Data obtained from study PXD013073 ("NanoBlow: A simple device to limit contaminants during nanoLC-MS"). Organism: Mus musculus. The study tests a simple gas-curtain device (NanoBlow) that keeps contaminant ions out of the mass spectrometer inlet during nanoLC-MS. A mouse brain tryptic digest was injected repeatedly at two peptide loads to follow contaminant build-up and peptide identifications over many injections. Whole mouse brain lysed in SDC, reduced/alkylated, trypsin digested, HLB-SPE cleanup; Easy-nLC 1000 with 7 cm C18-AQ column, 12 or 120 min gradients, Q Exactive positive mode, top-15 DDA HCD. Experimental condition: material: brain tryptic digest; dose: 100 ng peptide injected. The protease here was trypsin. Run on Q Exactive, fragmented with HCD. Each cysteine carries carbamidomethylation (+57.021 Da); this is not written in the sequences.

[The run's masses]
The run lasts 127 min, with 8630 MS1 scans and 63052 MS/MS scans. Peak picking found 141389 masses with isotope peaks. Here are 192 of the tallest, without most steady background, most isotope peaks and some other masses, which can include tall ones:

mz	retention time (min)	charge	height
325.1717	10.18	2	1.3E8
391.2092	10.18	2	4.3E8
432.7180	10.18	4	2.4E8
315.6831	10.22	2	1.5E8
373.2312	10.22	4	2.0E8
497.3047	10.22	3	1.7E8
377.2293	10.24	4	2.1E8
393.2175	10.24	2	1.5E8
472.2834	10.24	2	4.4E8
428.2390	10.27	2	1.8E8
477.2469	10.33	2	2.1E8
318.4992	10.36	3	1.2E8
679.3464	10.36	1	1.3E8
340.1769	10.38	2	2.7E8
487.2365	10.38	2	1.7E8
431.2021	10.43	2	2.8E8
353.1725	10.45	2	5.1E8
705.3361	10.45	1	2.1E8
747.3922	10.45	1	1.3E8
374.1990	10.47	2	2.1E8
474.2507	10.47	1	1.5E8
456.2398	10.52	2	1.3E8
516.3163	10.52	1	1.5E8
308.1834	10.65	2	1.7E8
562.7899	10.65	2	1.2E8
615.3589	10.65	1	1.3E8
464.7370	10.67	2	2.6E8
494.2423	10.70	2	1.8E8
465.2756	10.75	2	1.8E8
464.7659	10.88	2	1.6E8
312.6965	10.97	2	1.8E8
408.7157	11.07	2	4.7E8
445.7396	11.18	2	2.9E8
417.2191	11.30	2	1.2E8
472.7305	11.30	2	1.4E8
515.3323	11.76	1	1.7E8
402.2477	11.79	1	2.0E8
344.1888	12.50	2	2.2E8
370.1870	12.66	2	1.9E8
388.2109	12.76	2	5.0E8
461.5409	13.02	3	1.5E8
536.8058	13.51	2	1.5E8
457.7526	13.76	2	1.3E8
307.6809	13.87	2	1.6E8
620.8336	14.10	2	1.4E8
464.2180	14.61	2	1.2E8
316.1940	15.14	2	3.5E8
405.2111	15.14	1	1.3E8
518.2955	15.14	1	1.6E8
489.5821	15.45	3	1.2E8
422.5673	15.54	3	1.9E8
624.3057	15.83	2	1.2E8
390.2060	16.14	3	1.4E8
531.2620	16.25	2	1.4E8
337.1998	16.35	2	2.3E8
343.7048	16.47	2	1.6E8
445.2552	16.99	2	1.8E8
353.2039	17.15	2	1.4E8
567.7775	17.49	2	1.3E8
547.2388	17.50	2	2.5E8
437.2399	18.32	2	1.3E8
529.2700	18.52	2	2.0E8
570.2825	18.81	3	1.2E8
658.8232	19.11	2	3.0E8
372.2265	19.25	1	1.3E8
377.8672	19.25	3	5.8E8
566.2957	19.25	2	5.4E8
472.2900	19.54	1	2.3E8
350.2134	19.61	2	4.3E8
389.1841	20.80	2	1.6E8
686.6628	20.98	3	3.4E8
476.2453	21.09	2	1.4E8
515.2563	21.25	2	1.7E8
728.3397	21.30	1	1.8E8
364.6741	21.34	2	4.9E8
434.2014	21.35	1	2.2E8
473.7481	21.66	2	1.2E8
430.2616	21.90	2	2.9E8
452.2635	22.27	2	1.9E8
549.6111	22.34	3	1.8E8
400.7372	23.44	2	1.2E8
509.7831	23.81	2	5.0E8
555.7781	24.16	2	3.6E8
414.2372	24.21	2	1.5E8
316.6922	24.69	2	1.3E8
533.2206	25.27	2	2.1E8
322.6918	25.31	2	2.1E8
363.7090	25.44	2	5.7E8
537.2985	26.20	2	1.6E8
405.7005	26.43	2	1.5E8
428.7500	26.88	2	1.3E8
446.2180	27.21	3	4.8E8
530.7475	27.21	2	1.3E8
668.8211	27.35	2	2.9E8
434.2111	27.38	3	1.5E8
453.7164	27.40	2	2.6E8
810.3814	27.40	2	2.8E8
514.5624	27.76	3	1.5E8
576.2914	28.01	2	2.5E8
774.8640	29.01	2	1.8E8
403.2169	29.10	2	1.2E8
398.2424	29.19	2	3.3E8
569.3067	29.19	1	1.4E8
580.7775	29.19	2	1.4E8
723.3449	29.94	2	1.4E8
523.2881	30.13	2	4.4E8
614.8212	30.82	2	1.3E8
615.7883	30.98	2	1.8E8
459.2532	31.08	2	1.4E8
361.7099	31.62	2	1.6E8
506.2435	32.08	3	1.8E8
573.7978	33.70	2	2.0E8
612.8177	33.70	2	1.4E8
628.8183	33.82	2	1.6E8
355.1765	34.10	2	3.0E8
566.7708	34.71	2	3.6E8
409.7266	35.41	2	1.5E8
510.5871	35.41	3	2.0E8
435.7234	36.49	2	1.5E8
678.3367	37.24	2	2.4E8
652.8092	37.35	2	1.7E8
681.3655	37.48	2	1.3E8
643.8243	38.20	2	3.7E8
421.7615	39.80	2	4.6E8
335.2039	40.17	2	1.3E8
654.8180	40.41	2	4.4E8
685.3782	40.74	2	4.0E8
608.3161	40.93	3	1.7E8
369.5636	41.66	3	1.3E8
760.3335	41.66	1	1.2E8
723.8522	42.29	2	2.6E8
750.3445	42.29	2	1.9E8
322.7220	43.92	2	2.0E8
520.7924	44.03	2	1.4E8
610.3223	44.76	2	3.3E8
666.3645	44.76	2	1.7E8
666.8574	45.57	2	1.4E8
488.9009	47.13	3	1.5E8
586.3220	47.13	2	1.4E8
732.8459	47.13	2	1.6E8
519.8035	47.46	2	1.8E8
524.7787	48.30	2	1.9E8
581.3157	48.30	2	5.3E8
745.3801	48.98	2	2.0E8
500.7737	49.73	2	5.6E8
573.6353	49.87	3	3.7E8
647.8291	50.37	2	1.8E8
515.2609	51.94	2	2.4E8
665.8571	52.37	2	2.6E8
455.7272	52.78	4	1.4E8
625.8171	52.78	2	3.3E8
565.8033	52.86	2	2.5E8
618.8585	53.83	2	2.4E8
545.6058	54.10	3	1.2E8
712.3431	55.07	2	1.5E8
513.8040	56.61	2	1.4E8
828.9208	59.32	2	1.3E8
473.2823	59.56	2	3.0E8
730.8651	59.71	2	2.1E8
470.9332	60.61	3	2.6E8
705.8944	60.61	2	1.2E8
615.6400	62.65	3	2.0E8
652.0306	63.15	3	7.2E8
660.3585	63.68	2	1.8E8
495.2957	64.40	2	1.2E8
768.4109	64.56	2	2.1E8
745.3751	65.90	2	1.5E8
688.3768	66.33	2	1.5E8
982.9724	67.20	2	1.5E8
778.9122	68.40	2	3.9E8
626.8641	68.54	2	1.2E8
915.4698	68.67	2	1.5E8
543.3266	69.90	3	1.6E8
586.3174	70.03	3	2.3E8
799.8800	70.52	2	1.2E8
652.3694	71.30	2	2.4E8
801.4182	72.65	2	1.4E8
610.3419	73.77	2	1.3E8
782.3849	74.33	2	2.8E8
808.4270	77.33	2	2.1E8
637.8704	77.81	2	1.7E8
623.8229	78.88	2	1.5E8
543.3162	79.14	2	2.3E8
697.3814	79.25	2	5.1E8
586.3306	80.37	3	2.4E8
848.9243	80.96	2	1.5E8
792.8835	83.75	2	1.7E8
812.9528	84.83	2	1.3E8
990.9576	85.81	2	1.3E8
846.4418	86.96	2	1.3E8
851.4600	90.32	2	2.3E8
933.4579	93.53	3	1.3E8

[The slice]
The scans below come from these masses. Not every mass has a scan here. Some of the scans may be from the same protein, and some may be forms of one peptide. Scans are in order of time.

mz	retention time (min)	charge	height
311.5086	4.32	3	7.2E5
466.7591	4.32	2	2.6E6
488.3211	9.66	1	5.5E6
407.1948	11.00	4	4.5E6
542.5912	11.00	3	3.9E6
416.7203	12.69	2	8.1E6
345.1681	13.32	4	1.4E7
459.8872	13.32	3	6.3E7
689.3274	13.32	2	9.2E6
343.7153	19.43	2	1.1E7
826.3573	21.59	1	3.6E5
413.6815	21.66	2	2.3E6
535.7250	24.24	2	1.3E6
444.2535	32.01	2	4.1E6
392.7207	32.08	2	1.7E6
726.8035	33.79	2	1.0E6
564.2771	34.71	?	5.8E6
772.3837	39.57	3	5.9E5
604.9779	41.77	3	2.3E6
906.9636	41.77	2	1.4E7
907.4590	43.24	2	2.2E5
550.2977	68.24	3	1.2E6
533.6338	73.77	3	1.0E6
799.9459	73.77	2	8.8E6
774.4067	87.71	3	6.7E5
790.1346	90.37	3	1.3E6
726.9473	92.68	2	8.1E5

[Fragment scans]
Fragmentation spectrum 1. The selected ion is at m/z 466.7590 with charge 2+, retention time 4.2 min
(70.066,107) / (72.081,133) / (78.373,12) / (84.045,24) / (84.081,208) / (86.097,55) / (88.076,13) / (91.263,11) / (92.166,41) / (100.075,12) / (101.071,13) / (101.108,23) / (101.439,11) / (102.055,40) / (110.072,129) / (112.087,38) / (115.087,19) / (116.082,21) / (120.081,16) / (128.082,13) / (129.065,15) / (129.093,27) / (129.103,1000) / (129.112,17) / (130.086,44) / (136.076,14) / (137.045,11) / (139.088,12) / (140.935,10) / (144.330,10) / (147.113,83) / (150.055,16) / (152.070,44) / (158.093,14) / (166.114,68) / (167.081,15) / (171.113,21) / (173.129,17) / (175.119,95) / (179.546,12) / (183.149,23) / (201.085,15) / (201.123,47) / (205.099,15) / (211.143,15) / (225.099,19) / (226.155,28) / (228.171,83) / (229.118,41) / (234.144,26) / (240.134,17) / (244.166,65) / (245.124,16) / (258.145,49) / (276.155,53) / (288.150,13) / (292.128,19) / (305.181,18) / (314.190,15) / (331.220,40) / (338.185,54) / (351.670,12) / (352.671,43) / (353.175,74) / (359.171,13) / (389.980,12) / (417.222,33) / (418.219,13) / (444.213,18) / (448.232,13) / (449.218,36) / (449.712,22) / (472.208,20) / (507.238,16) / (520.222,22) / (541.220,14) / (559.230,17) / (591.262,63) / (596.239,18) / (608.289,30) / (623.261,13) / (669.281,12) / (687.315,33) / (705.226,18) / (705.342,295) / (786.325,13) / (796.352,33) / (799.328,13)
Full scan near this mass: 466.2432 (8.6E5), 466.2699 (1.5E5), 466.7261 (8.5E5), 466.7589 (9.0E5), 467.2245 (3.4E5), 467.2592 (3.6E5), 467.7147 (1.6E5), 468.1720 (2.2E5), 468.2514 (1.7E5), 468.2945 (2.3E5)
Annotated peaks:
immonium P	70.066
immonium V	72.081
immonium K-NH3	84.081
immonium K	101.108
y1-H2O+	129.103
y1-NH3+	130.086
y1+	147.113
b2-NH3+	211.143
b2+	228.171
y2+	234.144
y3+	305.181
y7++	353.175
y8++	417.222
y5+	507.238
y6-NH3+	591.262
y6+	608.289
y7+	705.342
Top candidate: VKPTSDASK
Probability correct: 0.99
Protein: Microtubule-associated protein 6 (Map6, Q7TSJ2)

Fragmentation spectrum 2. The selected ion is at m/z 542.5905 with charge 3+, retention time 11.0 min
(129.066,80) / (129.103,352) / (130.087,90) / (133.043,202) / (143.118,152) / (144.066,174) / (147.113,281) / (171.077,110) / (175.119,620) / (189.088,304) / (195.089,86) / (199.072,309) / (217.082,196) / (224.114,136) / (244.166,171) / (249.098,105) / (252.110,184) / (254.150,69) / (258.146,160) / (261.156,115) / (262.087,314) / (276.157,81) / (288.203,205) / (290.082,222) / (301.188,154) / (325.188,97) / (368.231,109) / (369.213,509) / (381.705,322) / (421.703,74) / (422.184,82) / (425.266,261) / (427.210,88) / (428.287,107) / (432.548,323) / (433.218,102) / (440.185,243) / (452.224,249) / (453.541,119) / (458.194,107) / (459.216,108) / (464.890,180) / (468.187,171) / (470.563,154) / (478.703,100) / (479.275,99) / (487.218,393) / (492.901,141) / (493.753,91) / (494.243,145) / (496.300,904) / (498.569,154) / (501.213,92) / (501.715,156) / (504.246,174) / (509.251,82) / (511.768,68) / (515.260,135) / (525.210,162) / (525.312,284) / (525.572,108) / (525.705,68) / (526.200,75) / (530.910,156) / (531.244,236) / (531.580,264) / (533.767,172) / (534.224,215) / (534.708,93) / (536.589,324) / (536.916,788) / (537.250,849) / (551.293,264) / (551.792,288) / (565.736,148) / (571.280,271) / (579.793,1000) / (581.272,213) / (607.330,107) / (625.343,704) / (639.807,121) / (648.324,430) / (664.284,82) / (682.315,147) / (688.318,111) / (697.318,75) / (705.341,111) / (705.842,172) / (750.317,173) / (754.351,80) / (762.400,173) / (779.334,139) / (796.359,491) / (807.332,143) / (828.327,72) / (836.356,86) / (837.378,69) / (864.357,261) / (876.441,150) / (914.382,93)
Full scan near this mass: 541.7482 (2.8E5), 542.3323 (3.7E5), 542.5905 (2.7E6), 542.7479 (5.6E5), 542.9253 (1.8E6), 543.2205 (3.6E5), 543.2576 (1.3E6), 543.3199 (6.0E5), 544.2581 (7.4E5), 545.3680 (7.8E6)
Annotated peaks:
y1+	175.119
a2+	189.088
int HG	195.089
b2-H2O+	199.072
b2+	217.082
int NH-CO	224.114
int NH	252.110
y2+	288.203
y6++	381.705
y3+	425.266
y11+++	432.548
b4+	468.187
y12+++	470.563
y4-NH3+	479.275
y8-H2O++	493.753
y8-NH3++	494.243
y4+	496.300
b9++	501.213
y13+++	504.246
b5+	525.210
parent-H2O+++	536.589
parent-NH3+++	536.916
parent-NH3+++ isotope	537.250
b10++	565.736
y10-NH3++	571.280
y10++	579.793
y5-H2O+	607.330
y5+	625.343
y11-NH3++	639.807
y11++	648.324
y12++	705.341
y12++ isotope	705.842
b7+	750.317
y6+	762.400
b8+	864.357
y7+	876.441
Top candidate: DTNHGPQNHEAHLR
Probability correct: 0.99
Protein: Cytosolic 10-formyltetrahydrofolate dehydrogenase (Aldh1l1, Q8R0Y6)

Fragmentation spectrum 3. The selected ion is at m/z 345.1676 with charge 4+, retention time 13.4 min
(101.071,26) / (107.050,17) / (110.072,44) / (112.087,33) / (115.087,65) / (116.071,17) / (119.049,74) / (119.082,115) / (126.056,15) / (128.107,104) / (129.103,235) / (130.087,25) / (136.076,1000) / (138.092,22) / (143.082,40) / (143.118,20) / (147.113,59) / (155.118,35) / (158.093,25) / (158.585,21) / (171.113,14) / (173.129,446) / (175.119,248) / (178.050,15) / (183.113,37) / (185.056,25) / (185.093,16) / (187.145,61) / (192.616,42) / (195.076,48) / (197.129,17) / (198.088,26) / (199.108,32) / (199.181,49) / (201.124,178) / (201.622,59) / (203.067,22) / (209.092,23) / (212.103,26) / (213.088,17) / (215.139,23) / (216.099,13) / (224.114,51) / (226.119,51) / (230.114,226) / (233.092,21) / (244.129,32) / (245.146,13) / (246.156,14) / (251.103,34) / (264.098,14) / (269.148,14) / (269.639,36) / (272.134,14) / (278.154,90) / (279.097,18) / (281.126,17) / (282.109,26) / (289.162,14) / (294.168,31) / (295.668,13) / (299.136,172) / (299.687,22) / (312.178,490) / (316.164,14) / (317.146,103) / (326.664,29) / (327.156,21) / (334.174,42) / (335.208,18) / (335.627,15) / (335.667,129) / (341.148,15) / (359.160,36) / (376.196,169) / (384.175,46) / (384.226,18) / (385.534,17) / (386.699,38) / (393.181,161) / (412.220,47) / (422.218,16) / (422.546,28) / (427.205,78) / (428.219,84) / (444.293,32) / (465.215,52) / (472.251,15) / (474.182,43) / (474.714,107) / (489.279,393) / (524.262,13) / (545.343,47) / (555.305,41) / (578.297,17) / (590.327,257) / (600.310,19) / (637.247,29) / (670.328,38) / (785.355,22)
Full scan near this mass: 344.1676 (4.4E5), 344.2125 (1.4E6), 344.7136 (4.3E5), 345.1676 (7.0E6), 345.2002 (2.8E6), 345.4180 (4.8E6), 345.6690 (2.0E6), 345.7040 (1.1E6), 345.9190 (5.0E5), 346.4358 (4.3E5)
Annotated peaks:
immonium Q	101.071
immonium H	110.072
immonium R-NH3	112.087
immonium Y	136.076
y1-NH3+	158.093
int SI-CO	173.129
y1+	175.119
int SI-H2O	183.113
int QS-H2O	198.088
int SI	201.124
b2-H2O+	212.103
b2-NH3+	213.088
int QS	216.099
y5+++	224.114
b2+	230.114
int DK	244.129
int YD-CO	251.103
y4-NH3++	269.639
y4++	278.154
int YD	279.097
y2-H2O+	294.168
b3-H2O+	299.136
y2+	312.178
b3+	317.146
y5-H2O++	326.664
y5-NH3++	327.156
y5++	335.667
y6-H2O++	384.175
y6++	393.181
b4-H2O+	412.220
y3+	427.205
int DDKN(+0.98)	474.182
y7++	474.714
y4+	555.305
y5+	670.328
y6+	785.355
Top candidate: TQSIYDDKN(+0.98)HR
Probability correct: 0.99
Protein: Excitatory amino acid transporter 2 (Slc1a2, P43006)

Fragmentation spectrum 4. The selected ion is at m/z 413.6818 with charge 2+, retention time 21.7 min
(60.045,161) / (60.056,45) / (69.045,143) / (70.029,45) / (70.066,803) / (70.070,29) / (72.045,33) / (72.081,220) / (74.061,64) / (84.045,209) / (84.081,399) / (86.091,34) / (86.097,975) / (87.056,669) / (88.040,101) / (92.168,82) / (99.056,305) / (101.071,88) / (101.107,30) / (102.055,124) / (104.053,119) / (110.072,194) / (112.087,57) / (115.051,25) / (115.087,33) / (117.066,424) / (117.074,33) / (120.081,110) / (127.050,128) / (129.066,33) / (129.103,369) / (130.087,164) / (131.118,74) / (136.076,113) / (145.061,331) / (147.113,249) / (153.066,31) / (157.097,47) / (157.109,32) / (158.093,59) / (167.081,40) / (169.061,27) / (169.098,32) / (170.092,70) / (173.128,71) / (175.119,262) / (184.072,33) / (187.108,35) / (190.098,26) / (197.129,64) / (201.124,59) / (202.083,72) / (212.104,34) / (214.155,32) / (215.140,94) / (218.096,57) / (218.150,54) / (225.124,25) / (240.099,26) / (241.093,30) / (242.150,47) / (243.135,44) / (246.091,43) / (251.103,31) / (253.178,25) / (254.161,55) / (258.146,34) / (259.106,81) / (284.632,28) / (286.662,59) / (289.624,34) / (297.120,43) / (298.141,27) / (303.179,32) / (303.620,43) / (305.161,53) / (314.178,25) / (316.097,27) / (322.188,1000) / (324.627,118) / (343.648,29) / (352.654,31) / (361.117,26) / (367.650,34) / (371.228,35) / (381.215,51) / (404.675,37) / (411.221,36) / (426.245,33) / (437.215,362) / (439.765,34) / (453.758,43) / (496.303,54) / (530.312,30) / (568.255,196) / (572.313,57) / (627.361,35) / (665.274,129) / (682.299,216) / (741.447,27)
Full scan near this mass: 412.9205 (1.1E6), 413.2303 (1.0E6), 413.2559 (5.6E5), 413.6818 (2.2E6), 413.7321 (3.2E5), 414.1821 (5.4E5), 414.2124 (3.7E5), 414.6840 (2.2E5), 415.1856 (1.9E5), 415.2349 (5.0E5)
Annotated peaks:
immonium S	60.045
immonium N	87.056
immonium D	88.040
immonium M	104.053
immonium R-NH3	112.087
a2+	117.066
immonium F	120.081
b2-H2O+	127.050
b2+	145.061
y1-H2O+	157.109
y1-NH3+	158.093
y1+	175.119
b3-H2O+	241.093
b3+	259.106
y4++	284.632
y2-NH3+	305.161
y2+	322.188
int NMD	361.117
parent-H2O++	404.675
y3+	437.215
y4+	568.255
y5-NH3+	665.274
y5+	682.299
Top candidate: GSNMDFR
Probability correct: 0.99
Protein: Eukaryotic translation initiation factor 4H (Eif4h, Q9WUK2)

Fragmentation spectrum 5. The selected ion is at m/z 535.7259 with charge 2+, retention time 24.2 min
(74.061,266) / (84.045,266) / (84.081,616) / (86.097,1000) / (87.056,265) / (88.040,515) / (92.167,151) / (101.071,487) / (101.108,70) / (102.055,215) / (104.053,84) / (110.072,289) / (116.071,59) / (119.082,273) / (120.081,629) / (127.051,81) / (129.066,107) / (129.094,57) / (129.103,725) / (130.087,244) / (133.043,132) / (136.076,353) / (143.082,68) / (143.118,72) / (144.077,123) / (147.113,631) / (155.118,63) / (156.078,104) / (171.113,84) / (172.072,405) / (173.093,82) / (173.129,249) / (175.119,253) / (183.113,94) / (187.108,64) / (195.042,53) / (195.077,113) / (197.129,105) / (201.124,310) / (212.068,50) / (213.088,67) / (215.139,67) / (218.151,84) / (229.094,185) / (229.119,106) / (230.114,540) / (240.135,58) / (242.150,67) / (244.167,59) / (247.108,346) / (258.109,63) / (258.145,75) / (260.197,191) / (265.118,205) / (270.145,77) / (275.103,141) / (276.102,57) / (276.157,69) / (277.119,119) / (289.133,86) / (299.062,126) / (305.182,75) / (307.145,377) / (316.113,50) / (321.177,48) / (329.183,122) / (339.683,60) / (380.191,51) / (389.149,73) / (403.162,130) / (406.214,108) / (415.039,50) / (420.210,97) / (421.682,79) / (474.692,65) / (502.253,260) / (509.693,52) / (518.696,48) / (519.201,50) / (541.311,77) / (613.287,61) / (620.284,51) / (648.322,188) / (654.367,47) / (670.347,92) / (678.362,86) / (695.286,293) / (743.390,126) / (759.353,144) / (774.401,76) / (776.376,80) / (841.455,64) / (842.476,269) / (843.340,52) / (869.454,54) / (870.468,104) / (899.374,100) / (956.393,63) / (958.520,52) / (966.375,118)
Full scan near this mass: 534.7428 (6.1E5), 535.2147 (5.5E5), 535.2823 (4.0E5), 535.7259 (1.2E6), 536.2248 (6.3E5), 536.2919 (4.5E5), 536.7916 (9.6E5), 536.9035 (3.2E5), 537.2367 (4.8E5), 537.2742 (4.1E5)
Annotated peaks:
immonium E-H2O	84.045
immonium K-NH3	84.081
a1+	87.056
immonium K	101.108
immonium E	102.055
immonium F	120.081
y1-H2O+	129.103
y1-NH3+	130.087
immonium C(cam)	133.043
a2+	144.077
y1+	147.113
b2+	172.072
b3-NH3+	212.068
b3+	229.094
y2-H2O+	289.133
y2+	307.145
int CEV	389.149
y3+	406.214
y6++	421.682
y5+	695.286
y7+	899.374
y8+	956.393
Top candidate: NGGFCEVCK
Probability correct: 0.99
Protein: Prosaposin (Psap, Q61207)

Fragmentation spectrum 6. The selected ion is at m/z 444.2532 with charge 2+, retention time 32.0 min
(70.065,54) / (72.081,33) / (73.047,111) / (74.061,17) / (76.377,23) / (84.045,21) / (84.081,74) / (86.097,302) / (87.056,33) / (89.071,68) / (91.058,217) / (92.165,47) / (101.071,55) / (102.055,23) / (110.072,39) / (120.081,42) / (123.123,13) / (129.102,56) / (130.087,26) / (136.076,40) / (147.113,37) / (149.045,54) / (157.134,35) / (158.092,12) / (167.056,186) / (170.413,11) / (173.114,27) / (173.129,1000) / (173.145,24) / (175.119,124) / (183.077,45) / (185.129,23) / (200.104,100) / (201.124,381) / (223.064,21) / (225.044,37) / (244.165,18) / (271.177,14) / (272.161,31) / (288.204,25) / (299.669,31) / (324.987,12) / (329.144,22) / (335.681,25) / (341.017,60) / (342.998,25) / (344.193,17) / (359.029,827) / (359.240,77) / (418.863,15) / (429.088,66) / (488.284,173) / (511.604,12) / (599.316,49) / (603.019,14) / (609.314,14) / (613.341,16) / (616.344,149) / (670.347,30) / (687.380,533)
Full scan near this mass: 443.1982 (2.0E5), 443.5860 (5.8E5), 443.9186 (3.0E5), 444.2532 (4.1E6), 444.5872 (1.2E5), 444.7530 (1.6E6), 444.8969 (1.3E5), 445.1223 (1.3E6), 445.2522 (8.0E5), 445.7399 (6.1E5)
Annotated peaks:
immonium E-H2O	84.045
immonium L/I	86.097
immonium Q	101.071
immonium E	102.055
int LA-CO	157.134
y1-NH3+	158.092
a2+	173.129
y1+	175.119
int LA	185.129
int AQ	200.104
b2+	201.124
a3+	244.165
y2-NH3+	271.177
b3+	272.161
y2+	288.204
y5-H2O++	299.669
int AQE	329.144
y6-NH3++	335.681
y6++	344.193
y3+	359.240
y4+	488.284
y5-NH3+	599.316
y5+	616.344
y6-NH3+	670.347
y6+	687.380
Top candidate: SLAQEALR
Probability correct: 0.99
Protein: Nck-associated protein 1 (Nckap1, P28660)

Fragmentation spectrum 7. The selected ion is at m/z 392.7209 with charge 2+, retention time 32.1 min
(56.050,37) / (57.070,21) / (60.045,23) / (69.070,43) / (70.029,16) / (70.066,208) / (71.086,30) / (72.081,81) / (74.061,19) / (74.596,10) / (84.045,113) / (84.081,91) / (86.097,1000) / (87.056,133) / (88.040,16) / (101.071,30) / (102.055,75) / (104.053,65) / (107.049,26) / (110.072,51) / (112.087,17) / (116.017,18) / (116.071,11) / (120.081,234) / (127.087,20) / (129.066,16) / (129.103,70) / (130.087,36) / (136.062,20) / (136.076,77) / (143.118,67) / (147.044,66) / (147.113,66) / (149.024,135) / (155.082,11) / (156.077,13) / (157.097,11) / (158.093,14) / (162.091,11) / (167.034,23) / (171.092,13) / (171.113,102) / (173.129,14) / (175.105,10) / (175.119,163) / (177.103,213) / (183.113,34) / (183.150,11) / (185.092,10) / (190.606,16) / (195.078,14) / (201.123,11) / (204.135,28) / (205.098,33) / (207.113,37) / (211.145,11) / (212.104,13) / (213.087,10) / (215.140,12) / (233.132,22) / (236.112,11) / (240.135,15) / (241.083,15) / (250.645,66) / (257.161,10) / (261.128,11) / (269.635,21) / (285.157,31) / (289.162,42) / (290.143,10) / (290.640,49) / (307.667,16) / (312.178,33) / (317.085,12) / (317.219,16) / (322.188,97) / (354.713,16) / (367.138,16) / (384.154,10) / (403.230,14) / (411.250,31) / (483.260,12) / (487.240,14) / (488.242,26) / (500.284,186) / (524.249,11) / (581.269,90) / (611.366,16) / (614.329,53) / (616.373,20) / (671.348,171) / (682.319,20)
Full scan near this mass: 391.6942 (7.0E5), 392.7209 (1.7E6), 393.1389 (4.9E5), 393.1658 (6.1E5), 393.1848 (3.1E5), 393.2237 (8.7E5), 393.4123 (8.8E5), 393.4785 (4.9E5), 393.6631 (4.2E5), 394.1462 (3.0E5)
Annotated peaks:
immonium P	70.066
immonium L/I	86.097
immonium N	87.056
immonium D	88.040
immonium R-NH3	112.087
a2+	143.118
y1-NH3+	158.093
b2+	171.113
y1+	175.119
int PL-CO	183.150
int PL	211.145
int NP	212.104
y4++	250.645
a3+	257.161
b3+	285.157
y2+	290.143
y5++	307.667
y3+	403.230
y4-NH3+	483.260
y4+	500.284
y5+	614.329
y6+	671.348
Top candidate: IGNPLDR
Probability correct: 0.99
Protein: Cytosolic 10-formyltetrahydrofolate dehydrogenase (Aldh1l1, Q8R0Y6)

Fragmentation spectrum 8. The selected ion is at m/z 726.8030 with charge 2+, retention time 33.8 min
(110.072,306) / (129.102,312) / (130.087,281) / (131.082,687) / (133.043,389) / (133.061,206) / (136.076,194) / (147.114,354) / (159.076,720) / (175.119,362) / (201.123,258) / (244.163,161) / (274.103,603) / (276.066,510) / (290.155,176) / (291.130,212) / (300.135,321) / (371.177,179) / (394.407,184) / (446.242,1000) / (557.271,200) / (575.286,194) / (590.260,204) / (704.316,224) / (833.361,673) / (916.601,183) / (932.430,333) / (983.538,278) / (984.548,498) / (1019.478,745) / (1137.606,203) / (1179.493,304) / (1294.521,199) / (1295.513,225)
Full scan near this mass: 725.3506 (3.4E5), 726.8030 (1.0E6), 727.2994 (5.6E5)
Annotated peaks:
y1-H2O+	129.102
y1-NH3+	130.087
a2+	131.082
immonium C(cam)	133.043
y1+	147.114
b2+	159.076
b3+	274.103
int DC	276.066
int PW(+15.99)	300.135
y3+	446.242
y4-H2O+	557.271
y4+	575.286
y9++	590.260
y5+	704.316
y6+	833.361
y7+	932.430
y8+	1019.478
y9+	1179.493
y10+	1294.521
y10+ isotope	1295.513
Top candidate: SADCSVEEEPW(+15.99)K
Probability correct: 0.65
Other possibilities: SADCSVEEEP(+15.99)WK, 0.05
Protein: Excitatory amino acid transporter 2 (Slc1a2, P43006), if the peptide is right

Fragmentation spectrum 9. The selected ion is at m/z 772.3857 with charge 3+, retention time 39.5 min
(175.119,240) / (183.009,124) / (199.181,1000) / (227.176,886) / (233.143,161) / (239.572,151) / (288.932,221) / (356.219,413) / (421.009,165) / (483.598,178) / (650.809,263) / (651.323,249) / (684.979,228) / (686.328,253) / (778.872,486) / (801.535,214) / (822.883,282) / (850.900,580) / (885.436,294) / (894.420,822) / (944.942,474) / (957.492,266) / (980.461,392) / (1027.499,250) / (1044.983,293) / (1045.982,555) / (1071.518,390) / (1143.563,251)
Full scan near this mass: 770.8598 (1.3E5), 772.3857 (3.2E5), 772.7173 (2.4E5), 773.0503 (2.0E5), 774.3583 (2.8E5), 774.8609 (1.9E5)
Annotated peaks:
y1+	175.119
a2+	199.181
b2+	227.176
b3+	356.219
y15++	686.328
y18++	778.872
y20++	850.900
y21++	894.420
y22++	944.942
y23++	980.461
y24++	1044.983
y11+	1071.518
Top candidate: LLEATSGSGGAAGTAGGAHDLSSTAR
Probability correct: 0.90
Protein: Spectrin beta chain (Sptbn4, E9PX29)

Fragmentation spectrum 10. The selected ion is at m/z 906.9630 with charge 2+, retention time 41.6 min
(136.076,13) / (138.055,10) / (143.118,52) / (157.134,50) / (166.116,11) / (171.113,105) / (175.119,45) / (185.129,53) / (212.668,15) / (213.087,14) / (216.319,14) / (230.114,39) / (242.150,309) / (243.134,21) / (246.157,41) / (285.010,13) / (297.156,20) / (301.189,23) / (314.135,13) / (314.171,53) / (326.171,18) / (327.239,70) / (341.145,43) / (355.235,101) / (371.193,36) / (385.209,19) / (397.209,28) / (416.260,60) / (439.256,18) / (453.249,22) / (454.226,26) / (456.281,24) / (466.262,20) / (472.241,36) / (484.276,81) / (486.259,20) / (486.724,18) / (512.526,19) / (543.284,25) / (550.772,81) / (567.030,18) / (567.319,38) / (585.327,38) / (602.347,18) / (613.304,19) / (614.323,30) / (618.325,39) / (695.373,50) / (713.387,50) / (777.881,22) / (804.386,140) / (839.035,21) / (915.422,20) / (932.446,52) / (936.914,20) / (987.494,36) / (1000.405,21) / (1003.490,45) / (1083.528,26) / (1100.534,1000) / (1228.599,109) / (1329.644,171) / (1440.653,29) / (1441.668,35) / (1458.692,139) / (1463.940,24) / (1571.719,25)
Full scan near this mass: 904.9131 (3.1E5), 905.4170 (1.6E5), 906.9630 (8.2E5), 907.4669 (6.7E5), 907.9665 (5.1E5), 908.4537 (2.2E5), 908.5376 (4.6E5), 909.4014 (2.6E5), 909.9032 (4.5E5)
Annotated peaks:
a2+	143.118
int AI-CO	157.134
b2+	171.113
y1+	175.119
int AI	185.129
int TQ	230.114
b3+	242.150
int IE	243.134
y2+	246.157
int QPA	297.156
int AIE	314.171
a4+	327.239
b4+	355.235
y4+	416.260
a5+	456.281
b5-H2O+	466.262
int IETQ	472.241
b5+	484.276
y11++	550.772
b6-H2O+	567.319
b6+	585.327
y6+	618.325
b7-H2O+	695.373
b7+	713.387
y15-NH3++	777.881
y8+	804.386
y9-NH3+	915.422
y9+	932.446
y10+	1003.490
y11+	1100.534
y12+	1228.599
y13+	1329.644
y14-NH3+	1441.668
y14+	1458.692
Top candidate: AVAIETQPAQGESDAVAR
Probability correct: 0.99
Protein: Microtubule-associated protein 6 (Map6, Q7TSJ2)

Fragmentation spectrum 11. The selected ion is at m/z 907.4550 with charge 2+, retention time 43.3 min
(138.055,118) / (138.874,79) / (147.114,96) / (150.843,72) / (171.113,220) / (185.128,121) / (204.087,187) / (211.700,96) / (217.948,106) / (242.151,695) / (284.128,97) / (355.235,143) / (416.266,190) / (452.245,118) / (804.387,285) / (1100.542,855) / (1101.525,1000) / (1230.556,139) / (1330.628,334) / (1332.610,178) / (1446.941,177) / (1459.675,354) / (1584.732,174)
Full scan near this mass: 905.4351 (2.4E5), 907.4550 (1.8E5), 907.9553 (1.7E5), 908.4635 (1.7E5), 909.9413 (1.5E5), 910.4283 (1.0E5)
Annotated peaks:
b2+	171.113
int AI	185.128
b3+	242.151
b4+	355.235
y4+	416.266
y8+	804.387
y11+	1101.525
y13+	1330.628
y14+	1459.675
Top candidate: AVAIETQPAQ(+0.98)GESDAVAR
Probability correct: 0.50
Other possibilities: AVAIETQ(+0.98)PAQGESDAVAR, 0.35
Protein: Microtubule-associated protein 6 (Map6, Q7TSJ2)

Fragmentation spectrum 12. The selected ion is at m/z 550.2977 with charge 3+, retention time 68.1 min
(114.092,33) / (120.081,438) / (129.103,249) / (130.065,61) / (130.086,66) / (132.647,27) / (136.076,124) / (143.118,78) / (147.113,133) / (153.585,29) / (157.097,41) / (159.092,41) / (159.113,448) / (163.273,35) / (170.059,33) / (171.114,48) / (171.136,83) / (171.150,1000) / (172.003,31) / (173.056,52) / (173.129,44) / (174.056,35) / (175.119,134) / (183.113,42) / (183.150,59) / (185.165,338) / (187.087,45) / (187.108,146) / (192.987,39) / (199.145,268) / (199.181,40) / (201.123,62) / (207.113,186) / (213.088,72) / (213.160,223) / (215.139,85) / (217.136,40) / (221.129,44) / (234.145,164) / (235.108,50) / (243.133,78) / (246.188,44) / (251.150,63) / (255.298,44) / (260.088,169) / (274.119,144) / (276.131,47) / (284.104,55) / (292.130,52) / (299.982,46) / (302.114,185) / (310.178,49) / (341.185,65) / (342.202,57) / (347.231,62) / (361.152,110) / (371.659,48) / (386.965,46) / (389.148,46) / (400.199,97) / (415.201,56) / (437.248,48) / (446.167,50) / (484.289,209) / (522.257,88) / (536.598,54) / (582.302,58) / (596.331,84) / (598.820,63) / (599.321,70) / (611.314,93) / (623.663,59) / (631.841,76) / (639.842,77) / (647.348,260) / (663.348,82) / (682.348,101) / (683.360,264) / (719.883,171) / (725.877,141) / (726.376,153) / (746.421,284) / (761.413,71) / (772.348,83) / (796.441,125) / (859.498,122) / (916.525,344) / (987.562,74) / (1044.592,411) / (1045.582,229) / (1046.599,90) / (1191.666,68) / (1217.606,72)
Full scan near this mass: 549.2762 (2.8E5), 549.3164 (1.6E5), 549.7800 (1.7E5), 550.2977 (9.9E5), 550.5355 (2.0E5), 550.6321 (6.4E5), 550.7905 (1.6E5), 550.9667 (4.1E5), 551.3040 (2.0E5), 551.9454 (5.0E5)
Annotated peaks:
immonium F	120.081
y1-H2O+	129.103
y1-NH3+	130.086
immonium Y	136.076
int GI-CO	143.118
y1+	147.113
int VG	157.097
int GI	171.114
a2+	171.150
int GD	173.056
int LS-CO	173.129
int LS-H2O	183.113
int IV-CO	185.165
b2+	199.145
int LS	201.123
int SF-CO	207.113
int IV	213.160
y2+	234.145
int SF	235.108
int HL	251.150
int GDS	260.088
int SFG-H2O	274.119
int SFG	292.130
y3+	347.231
int VYH	400.199
y4+	484.289
y11++	596.331
y12++	639.842
y5+	647.348
y14++	725.877
y14++ isotope	726.376
y6+	746.421
b9-H2O+	772.348
y7+	859.498
y8+	916.525
y9+	987.562
y10+	1044.592
y11+	1191.666
Top candidate: VVGDSFGAGIVYHLSK
Probability correct: 0.99
Protein: Excitatory amino acid transporter 2 (Slc1a2, P43006)

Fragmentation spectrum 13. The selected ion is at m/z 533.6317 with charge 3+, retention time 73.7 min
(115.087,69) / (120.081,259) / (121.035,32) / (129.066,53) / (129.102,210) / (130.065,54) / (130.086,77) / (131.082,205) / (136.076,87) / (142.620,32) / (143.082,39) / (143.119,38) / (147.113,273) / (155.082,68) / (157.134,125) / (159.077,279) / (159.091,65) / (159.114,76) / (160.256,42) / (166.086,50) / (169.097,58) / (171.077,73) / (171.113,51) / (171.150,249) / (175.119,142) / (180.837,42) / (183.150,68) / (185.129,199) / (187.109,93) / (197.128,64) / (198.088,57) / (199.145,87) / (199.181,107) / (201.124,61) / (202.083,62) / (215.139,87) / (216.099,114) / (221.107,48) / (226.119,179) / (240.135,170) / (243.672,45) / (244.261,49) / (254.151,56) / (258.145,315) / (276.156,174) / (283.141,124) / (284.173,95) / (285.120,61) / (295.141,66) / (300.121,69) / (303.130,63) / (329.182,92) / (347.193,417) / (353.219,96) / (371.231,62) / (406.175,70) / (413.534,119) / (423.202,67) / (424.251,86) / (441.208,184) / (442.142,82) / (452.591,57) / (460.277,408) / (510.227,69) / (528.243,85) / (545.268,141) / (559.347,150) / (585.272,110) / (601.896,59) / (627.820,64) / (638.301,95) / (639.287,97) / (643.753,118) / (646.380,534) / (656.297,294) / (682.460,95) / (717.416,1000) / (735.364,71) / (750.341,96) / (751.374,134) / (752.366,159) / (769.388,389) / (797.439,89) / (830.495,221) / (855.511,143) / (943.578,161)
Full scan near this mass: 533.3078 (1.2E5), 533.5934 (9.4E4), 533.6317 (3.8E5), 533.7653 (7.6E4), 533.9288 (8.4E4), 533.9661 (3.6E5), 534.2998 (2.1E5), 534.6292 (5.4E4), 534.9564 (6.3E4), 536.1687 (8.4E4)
Annotated peaks:
int AG	129.066
y1-H2O+	129.102
y1-NH3+	130.086
a2+	131.082
y1+	147.113
int GP	155.082
int LA-CO	157.134
b2+	159.077
int SV-CO	159.114
int SV-H2O	169.097
int LA	185.129
int SV	187.109
b3-H2O+	198.088
b3+	216.099
int PQ	226.119
y2-H2O+	258.145
y2+	276.156
int GPQ	283.141
b4-H2O+	295.141
y3-H2O+	329.182
y3+	347.193
int LASV	371.231
b5-H2O+	423.202
b5+	441.208
y4+	460.277
b6-H2O+	510.227
b6+	528.243
y5+	559.347
y6+	646.380
b7+	656.297
y7+	717.416
b8-H2O+	751.374
b8-NH3+	752.366
b8+	769.388
y8+	830.495
y9+	943.578
Top candidate: SAGPQSQLLASVIAEK
Probability correct: 0.99
Protein: Beta-adducin (Add2, Q9QYB8)

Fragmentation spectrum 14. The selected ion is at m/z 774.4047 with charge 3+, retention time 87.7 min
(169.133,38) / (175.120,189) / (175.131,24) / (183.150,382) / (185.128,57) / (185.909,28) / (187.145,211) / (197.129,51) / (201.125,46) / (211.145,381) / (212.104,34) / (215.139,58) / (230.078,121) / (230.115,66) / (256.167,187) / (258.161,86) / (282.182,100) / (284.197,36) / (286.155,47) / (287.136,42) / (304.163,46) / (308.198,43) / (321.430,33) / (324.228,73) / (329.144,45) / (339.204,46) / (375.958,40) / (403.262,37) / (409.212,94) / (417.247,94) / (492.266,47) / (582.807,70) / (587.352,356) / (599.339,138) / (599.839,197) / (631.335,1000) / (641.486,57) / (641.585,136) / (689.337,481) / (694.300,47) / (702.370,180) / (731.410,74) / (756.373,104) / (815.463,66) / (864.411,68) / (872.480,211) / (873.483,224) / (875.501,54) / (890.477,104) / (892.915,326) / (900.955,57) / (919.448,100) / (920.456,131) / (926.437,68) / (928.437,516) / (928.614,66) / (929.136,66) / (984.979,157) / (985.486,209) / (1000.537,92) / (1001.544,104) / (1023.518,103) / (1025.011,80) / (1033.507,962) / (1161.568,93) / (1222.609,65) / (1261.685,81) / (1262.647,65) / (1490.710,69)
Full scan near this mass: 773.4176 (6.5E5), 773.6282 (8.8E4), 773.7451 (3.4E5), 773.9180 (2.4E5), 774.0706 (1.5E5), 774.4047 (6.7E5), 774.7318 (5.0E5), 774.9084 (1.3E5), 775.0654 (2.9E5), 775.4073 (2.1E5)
Annotated peaks:
y1+	175.120
int AGT-H2O	212.104
int AGT	230.115
b3+	256.167
int PLA	282.182
int GLL	284.197
y2-H2O+	286.155
y2-NH3+	287.136
y2+	304.163
int PLAG	339.204
y3+	417.247
y9-NH3++	492.266
y5+	587.352
y20+++	689.337
y6+	702.370
y14++	756.373
y7+	815.463
y16++	864.411
y8+	872.480
y8+ isotope	873.483
y17++	892.915
y18-H2O++	919.448
y18++	928.437
y19++	984.979
y19++ isotope	985.486
y9+	1000.537
y9+ isotope	1001.544
y20++	1033.507
Top candidate: GVVPLAGTDGETTTQGLDGLLER with a sodium ion in place of a proton (+21.982 Da); the site is not settled
Probability correct: 0.90
Protein: Fructose-bisphosphate aldolase C (Aldoc, P05063)

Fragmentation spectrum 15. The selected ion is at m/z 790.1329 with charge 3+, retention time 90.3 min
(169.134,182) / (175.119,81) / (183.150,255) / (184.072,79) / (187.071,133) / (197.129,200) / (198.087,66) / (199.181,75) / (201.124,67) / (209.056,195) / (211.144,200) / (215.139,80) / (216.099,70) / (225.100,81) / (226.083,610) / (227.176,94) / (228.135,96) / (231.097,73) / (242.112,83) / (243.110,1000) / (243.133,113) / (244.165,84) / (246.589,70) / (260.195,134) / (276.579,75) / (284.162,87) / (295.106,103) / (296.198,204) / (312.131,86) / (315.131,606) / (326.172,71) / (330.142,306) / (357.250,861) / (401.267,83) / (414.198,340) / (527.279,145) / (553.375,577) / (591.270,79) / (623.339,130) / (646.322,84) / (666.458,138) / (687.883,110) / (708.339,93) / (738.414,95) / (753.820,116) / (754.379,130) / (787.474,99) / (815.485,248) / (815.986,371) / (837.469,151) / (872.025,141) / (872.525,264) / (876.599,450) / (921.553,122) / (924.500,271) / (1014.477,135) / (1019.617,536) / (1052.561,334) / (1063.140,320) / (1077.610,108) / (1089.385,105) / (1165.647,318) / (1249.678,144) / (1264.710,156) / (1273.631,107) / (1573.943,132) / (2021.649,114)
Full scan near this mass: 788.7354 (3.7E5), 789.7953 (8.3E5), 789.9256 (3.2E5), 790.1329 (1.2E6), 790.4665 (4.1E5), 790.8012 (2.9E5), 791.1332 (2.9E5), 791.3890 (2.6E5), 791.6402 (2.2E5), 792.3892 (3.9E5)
Annotated peaks:
int PV-CO	169.134
int PI-CO	183.150
int PV	197.129
int QS-H2O	198.087
int II-CO	199.181
int PI	211.144
int QS	216.099
b2-H2O+	225.100
b2-NH3+	226.083
int II	227.176
b2+	243.110
y2+	260.195
int SPV	284.162
int PVV	296.198
b3-H2O+	312.131
int DPI	326.172
b3+	330.142
y3+	357.250
y5+	553.375
y6+	666.458
b7+	738.414
y15++	815.485
y15++ isotope	815.986
y16++	872.025
y16++ isotope	872.525
y8+	876.599
y17++	921.553
y19++	1019.617
y20++	1063.140
Top candidate: NQSPVVLGPIKN(+0.98)QDPIIPVPLK at M+1
Probability correct: 0.75
Other possibilities: NQSPVVLGPIKNQ(+0.98)DPIIPVPLK at M+1, 0.15
Protein: Microtubule-associated protein 6 (Map6, Q7TSJ2)

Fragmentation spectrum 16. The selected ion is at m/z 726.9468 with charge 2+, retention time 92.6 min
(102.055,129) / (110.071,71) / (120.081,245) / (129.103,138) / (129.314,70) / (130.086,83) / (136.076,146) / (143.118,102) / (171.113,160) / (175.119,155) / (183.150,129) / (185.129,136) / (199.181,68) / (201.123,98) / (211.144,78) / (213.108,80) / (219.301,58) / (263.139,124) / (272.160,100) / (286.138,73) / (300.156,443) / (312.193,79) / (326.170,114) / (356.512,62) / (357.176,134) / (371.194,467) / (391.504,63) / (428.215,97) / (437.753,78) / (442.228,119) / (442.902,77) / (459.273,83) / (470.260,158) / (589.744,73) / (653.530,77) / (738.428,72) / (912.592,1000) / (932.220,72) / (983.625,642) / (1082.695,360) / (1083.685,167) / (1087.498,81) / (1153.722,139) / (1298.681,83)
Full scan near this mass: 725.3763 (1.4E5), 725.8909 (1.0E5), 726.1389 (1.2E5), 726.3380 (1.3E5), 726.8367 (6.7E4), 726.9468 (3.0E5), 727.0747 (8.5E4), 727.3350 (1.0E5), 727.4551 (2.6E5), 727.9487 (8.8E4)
Annotated peaks:
int AV-CO	143.118
int AV	171.113
y1+	175.119
int PL-CO	183.150
int IA	185.129
int PL	211.144
a3+	272.160
b3+	300.156
int PLT	312.193
b4+	371.194
b5+	470.260
y8+	912.592
y9+	983.625
y10+	1082.695
y11+	1153.722
Top candidate: ADIAVAPLTITLVR
Probability correct: 0.90
Protein: Glutamate receptor 3 (Gria3, Q9Z2W9)

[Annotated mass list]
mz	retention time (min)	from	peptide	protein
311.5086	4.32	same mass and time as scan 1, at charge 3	VKPTSDASK	Map6
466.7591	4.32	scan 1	VKPTSDASK	Map6
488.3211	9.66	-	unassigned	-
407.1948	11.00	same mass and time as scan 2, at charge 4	DTNHGPQNHEAHLR	Aldh1l1
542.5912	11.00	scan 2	DTNHGPQNHEAHLR	Aldh1l1
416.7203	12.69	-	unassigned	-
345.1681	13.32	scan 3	TQSIYDDKN(+0.98)HR	Slc1a2
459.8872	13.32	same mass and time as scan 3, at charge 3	TQSIYDDKN(+0.98)HR	Slc1a2
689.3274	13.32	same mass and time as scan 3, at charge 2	TQSIYDDKN(+0.98)HR	Slc1a2
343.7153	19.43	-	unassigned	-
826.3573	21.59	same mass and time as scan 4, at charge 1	GSNMDFR	Eif4h
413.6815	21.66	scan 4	GSNMDFR	Eif4h
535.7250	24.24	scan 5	NGGFCEVCK	Psap
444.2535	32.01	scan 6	SLAQEALR	Nckap1
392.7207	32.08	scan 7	IGNPLDR	Aldh1l1
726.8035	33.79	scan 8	SADCSVEEEPW(+15.99)K (uncertain)	Slc1a2, if the peptide is right
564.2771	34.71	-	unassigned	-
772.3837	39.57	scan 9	LLEATSGSGGAAGTAGGAHDLSSTAR	Sptbn4
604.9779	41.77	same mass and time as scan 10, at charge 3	AVAIETQPAQGESDAVAR	Map6
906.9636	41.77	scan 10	AVAIETQPAQGESDAVAR	Map6
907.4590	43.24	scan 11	AVAIETQPAQ(+0.98)GESDAVAR (site uncertain)	Map6
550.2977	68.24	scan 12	VVGDSFGAGIVYHLSK	Slc1a2
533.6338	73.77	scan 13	SAGPQSQLLASVIAEK	Add2
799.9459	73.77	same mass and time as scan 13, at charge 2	SAGPQSQLLASVIAEK	Add2
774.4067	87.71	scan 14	GVVPLAGTDGETTTQGLDGLLER with a sodium ion in place of a proton (+21.982 Da); the site is not settled	Aldoc
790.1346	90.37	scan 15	NQSPVVLGPIKN(+0.98)QDPIIPVPLK at M+1 (uncertain)	Map6
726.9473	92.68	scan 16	ADIAVAPLTITLVR	Gria3

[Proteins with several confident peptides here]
- Scans 1, 10, 11 and 15: 3 peptides of Microtubule-associated protein 6 (Map6, Q7TSJ2). These scans cover residues 60-77, 571-579 and 830-851 of its 906 residues.
- Scans 2 and 7: 2 peptides of Cytosolic 10-formyltetrahydrofolate dehydrogenase (Aldh1l1, Q8R0Y6). These scans cover residues 736-756 of its 902 residues.
- Scans 3 and 12: 2 peptides of Excitatory amino acid transporter 2 (Slc1a2, P43006). These scans cover residues 482-497 and 518-528 of its 572 residues. Scan 8 may belong here too.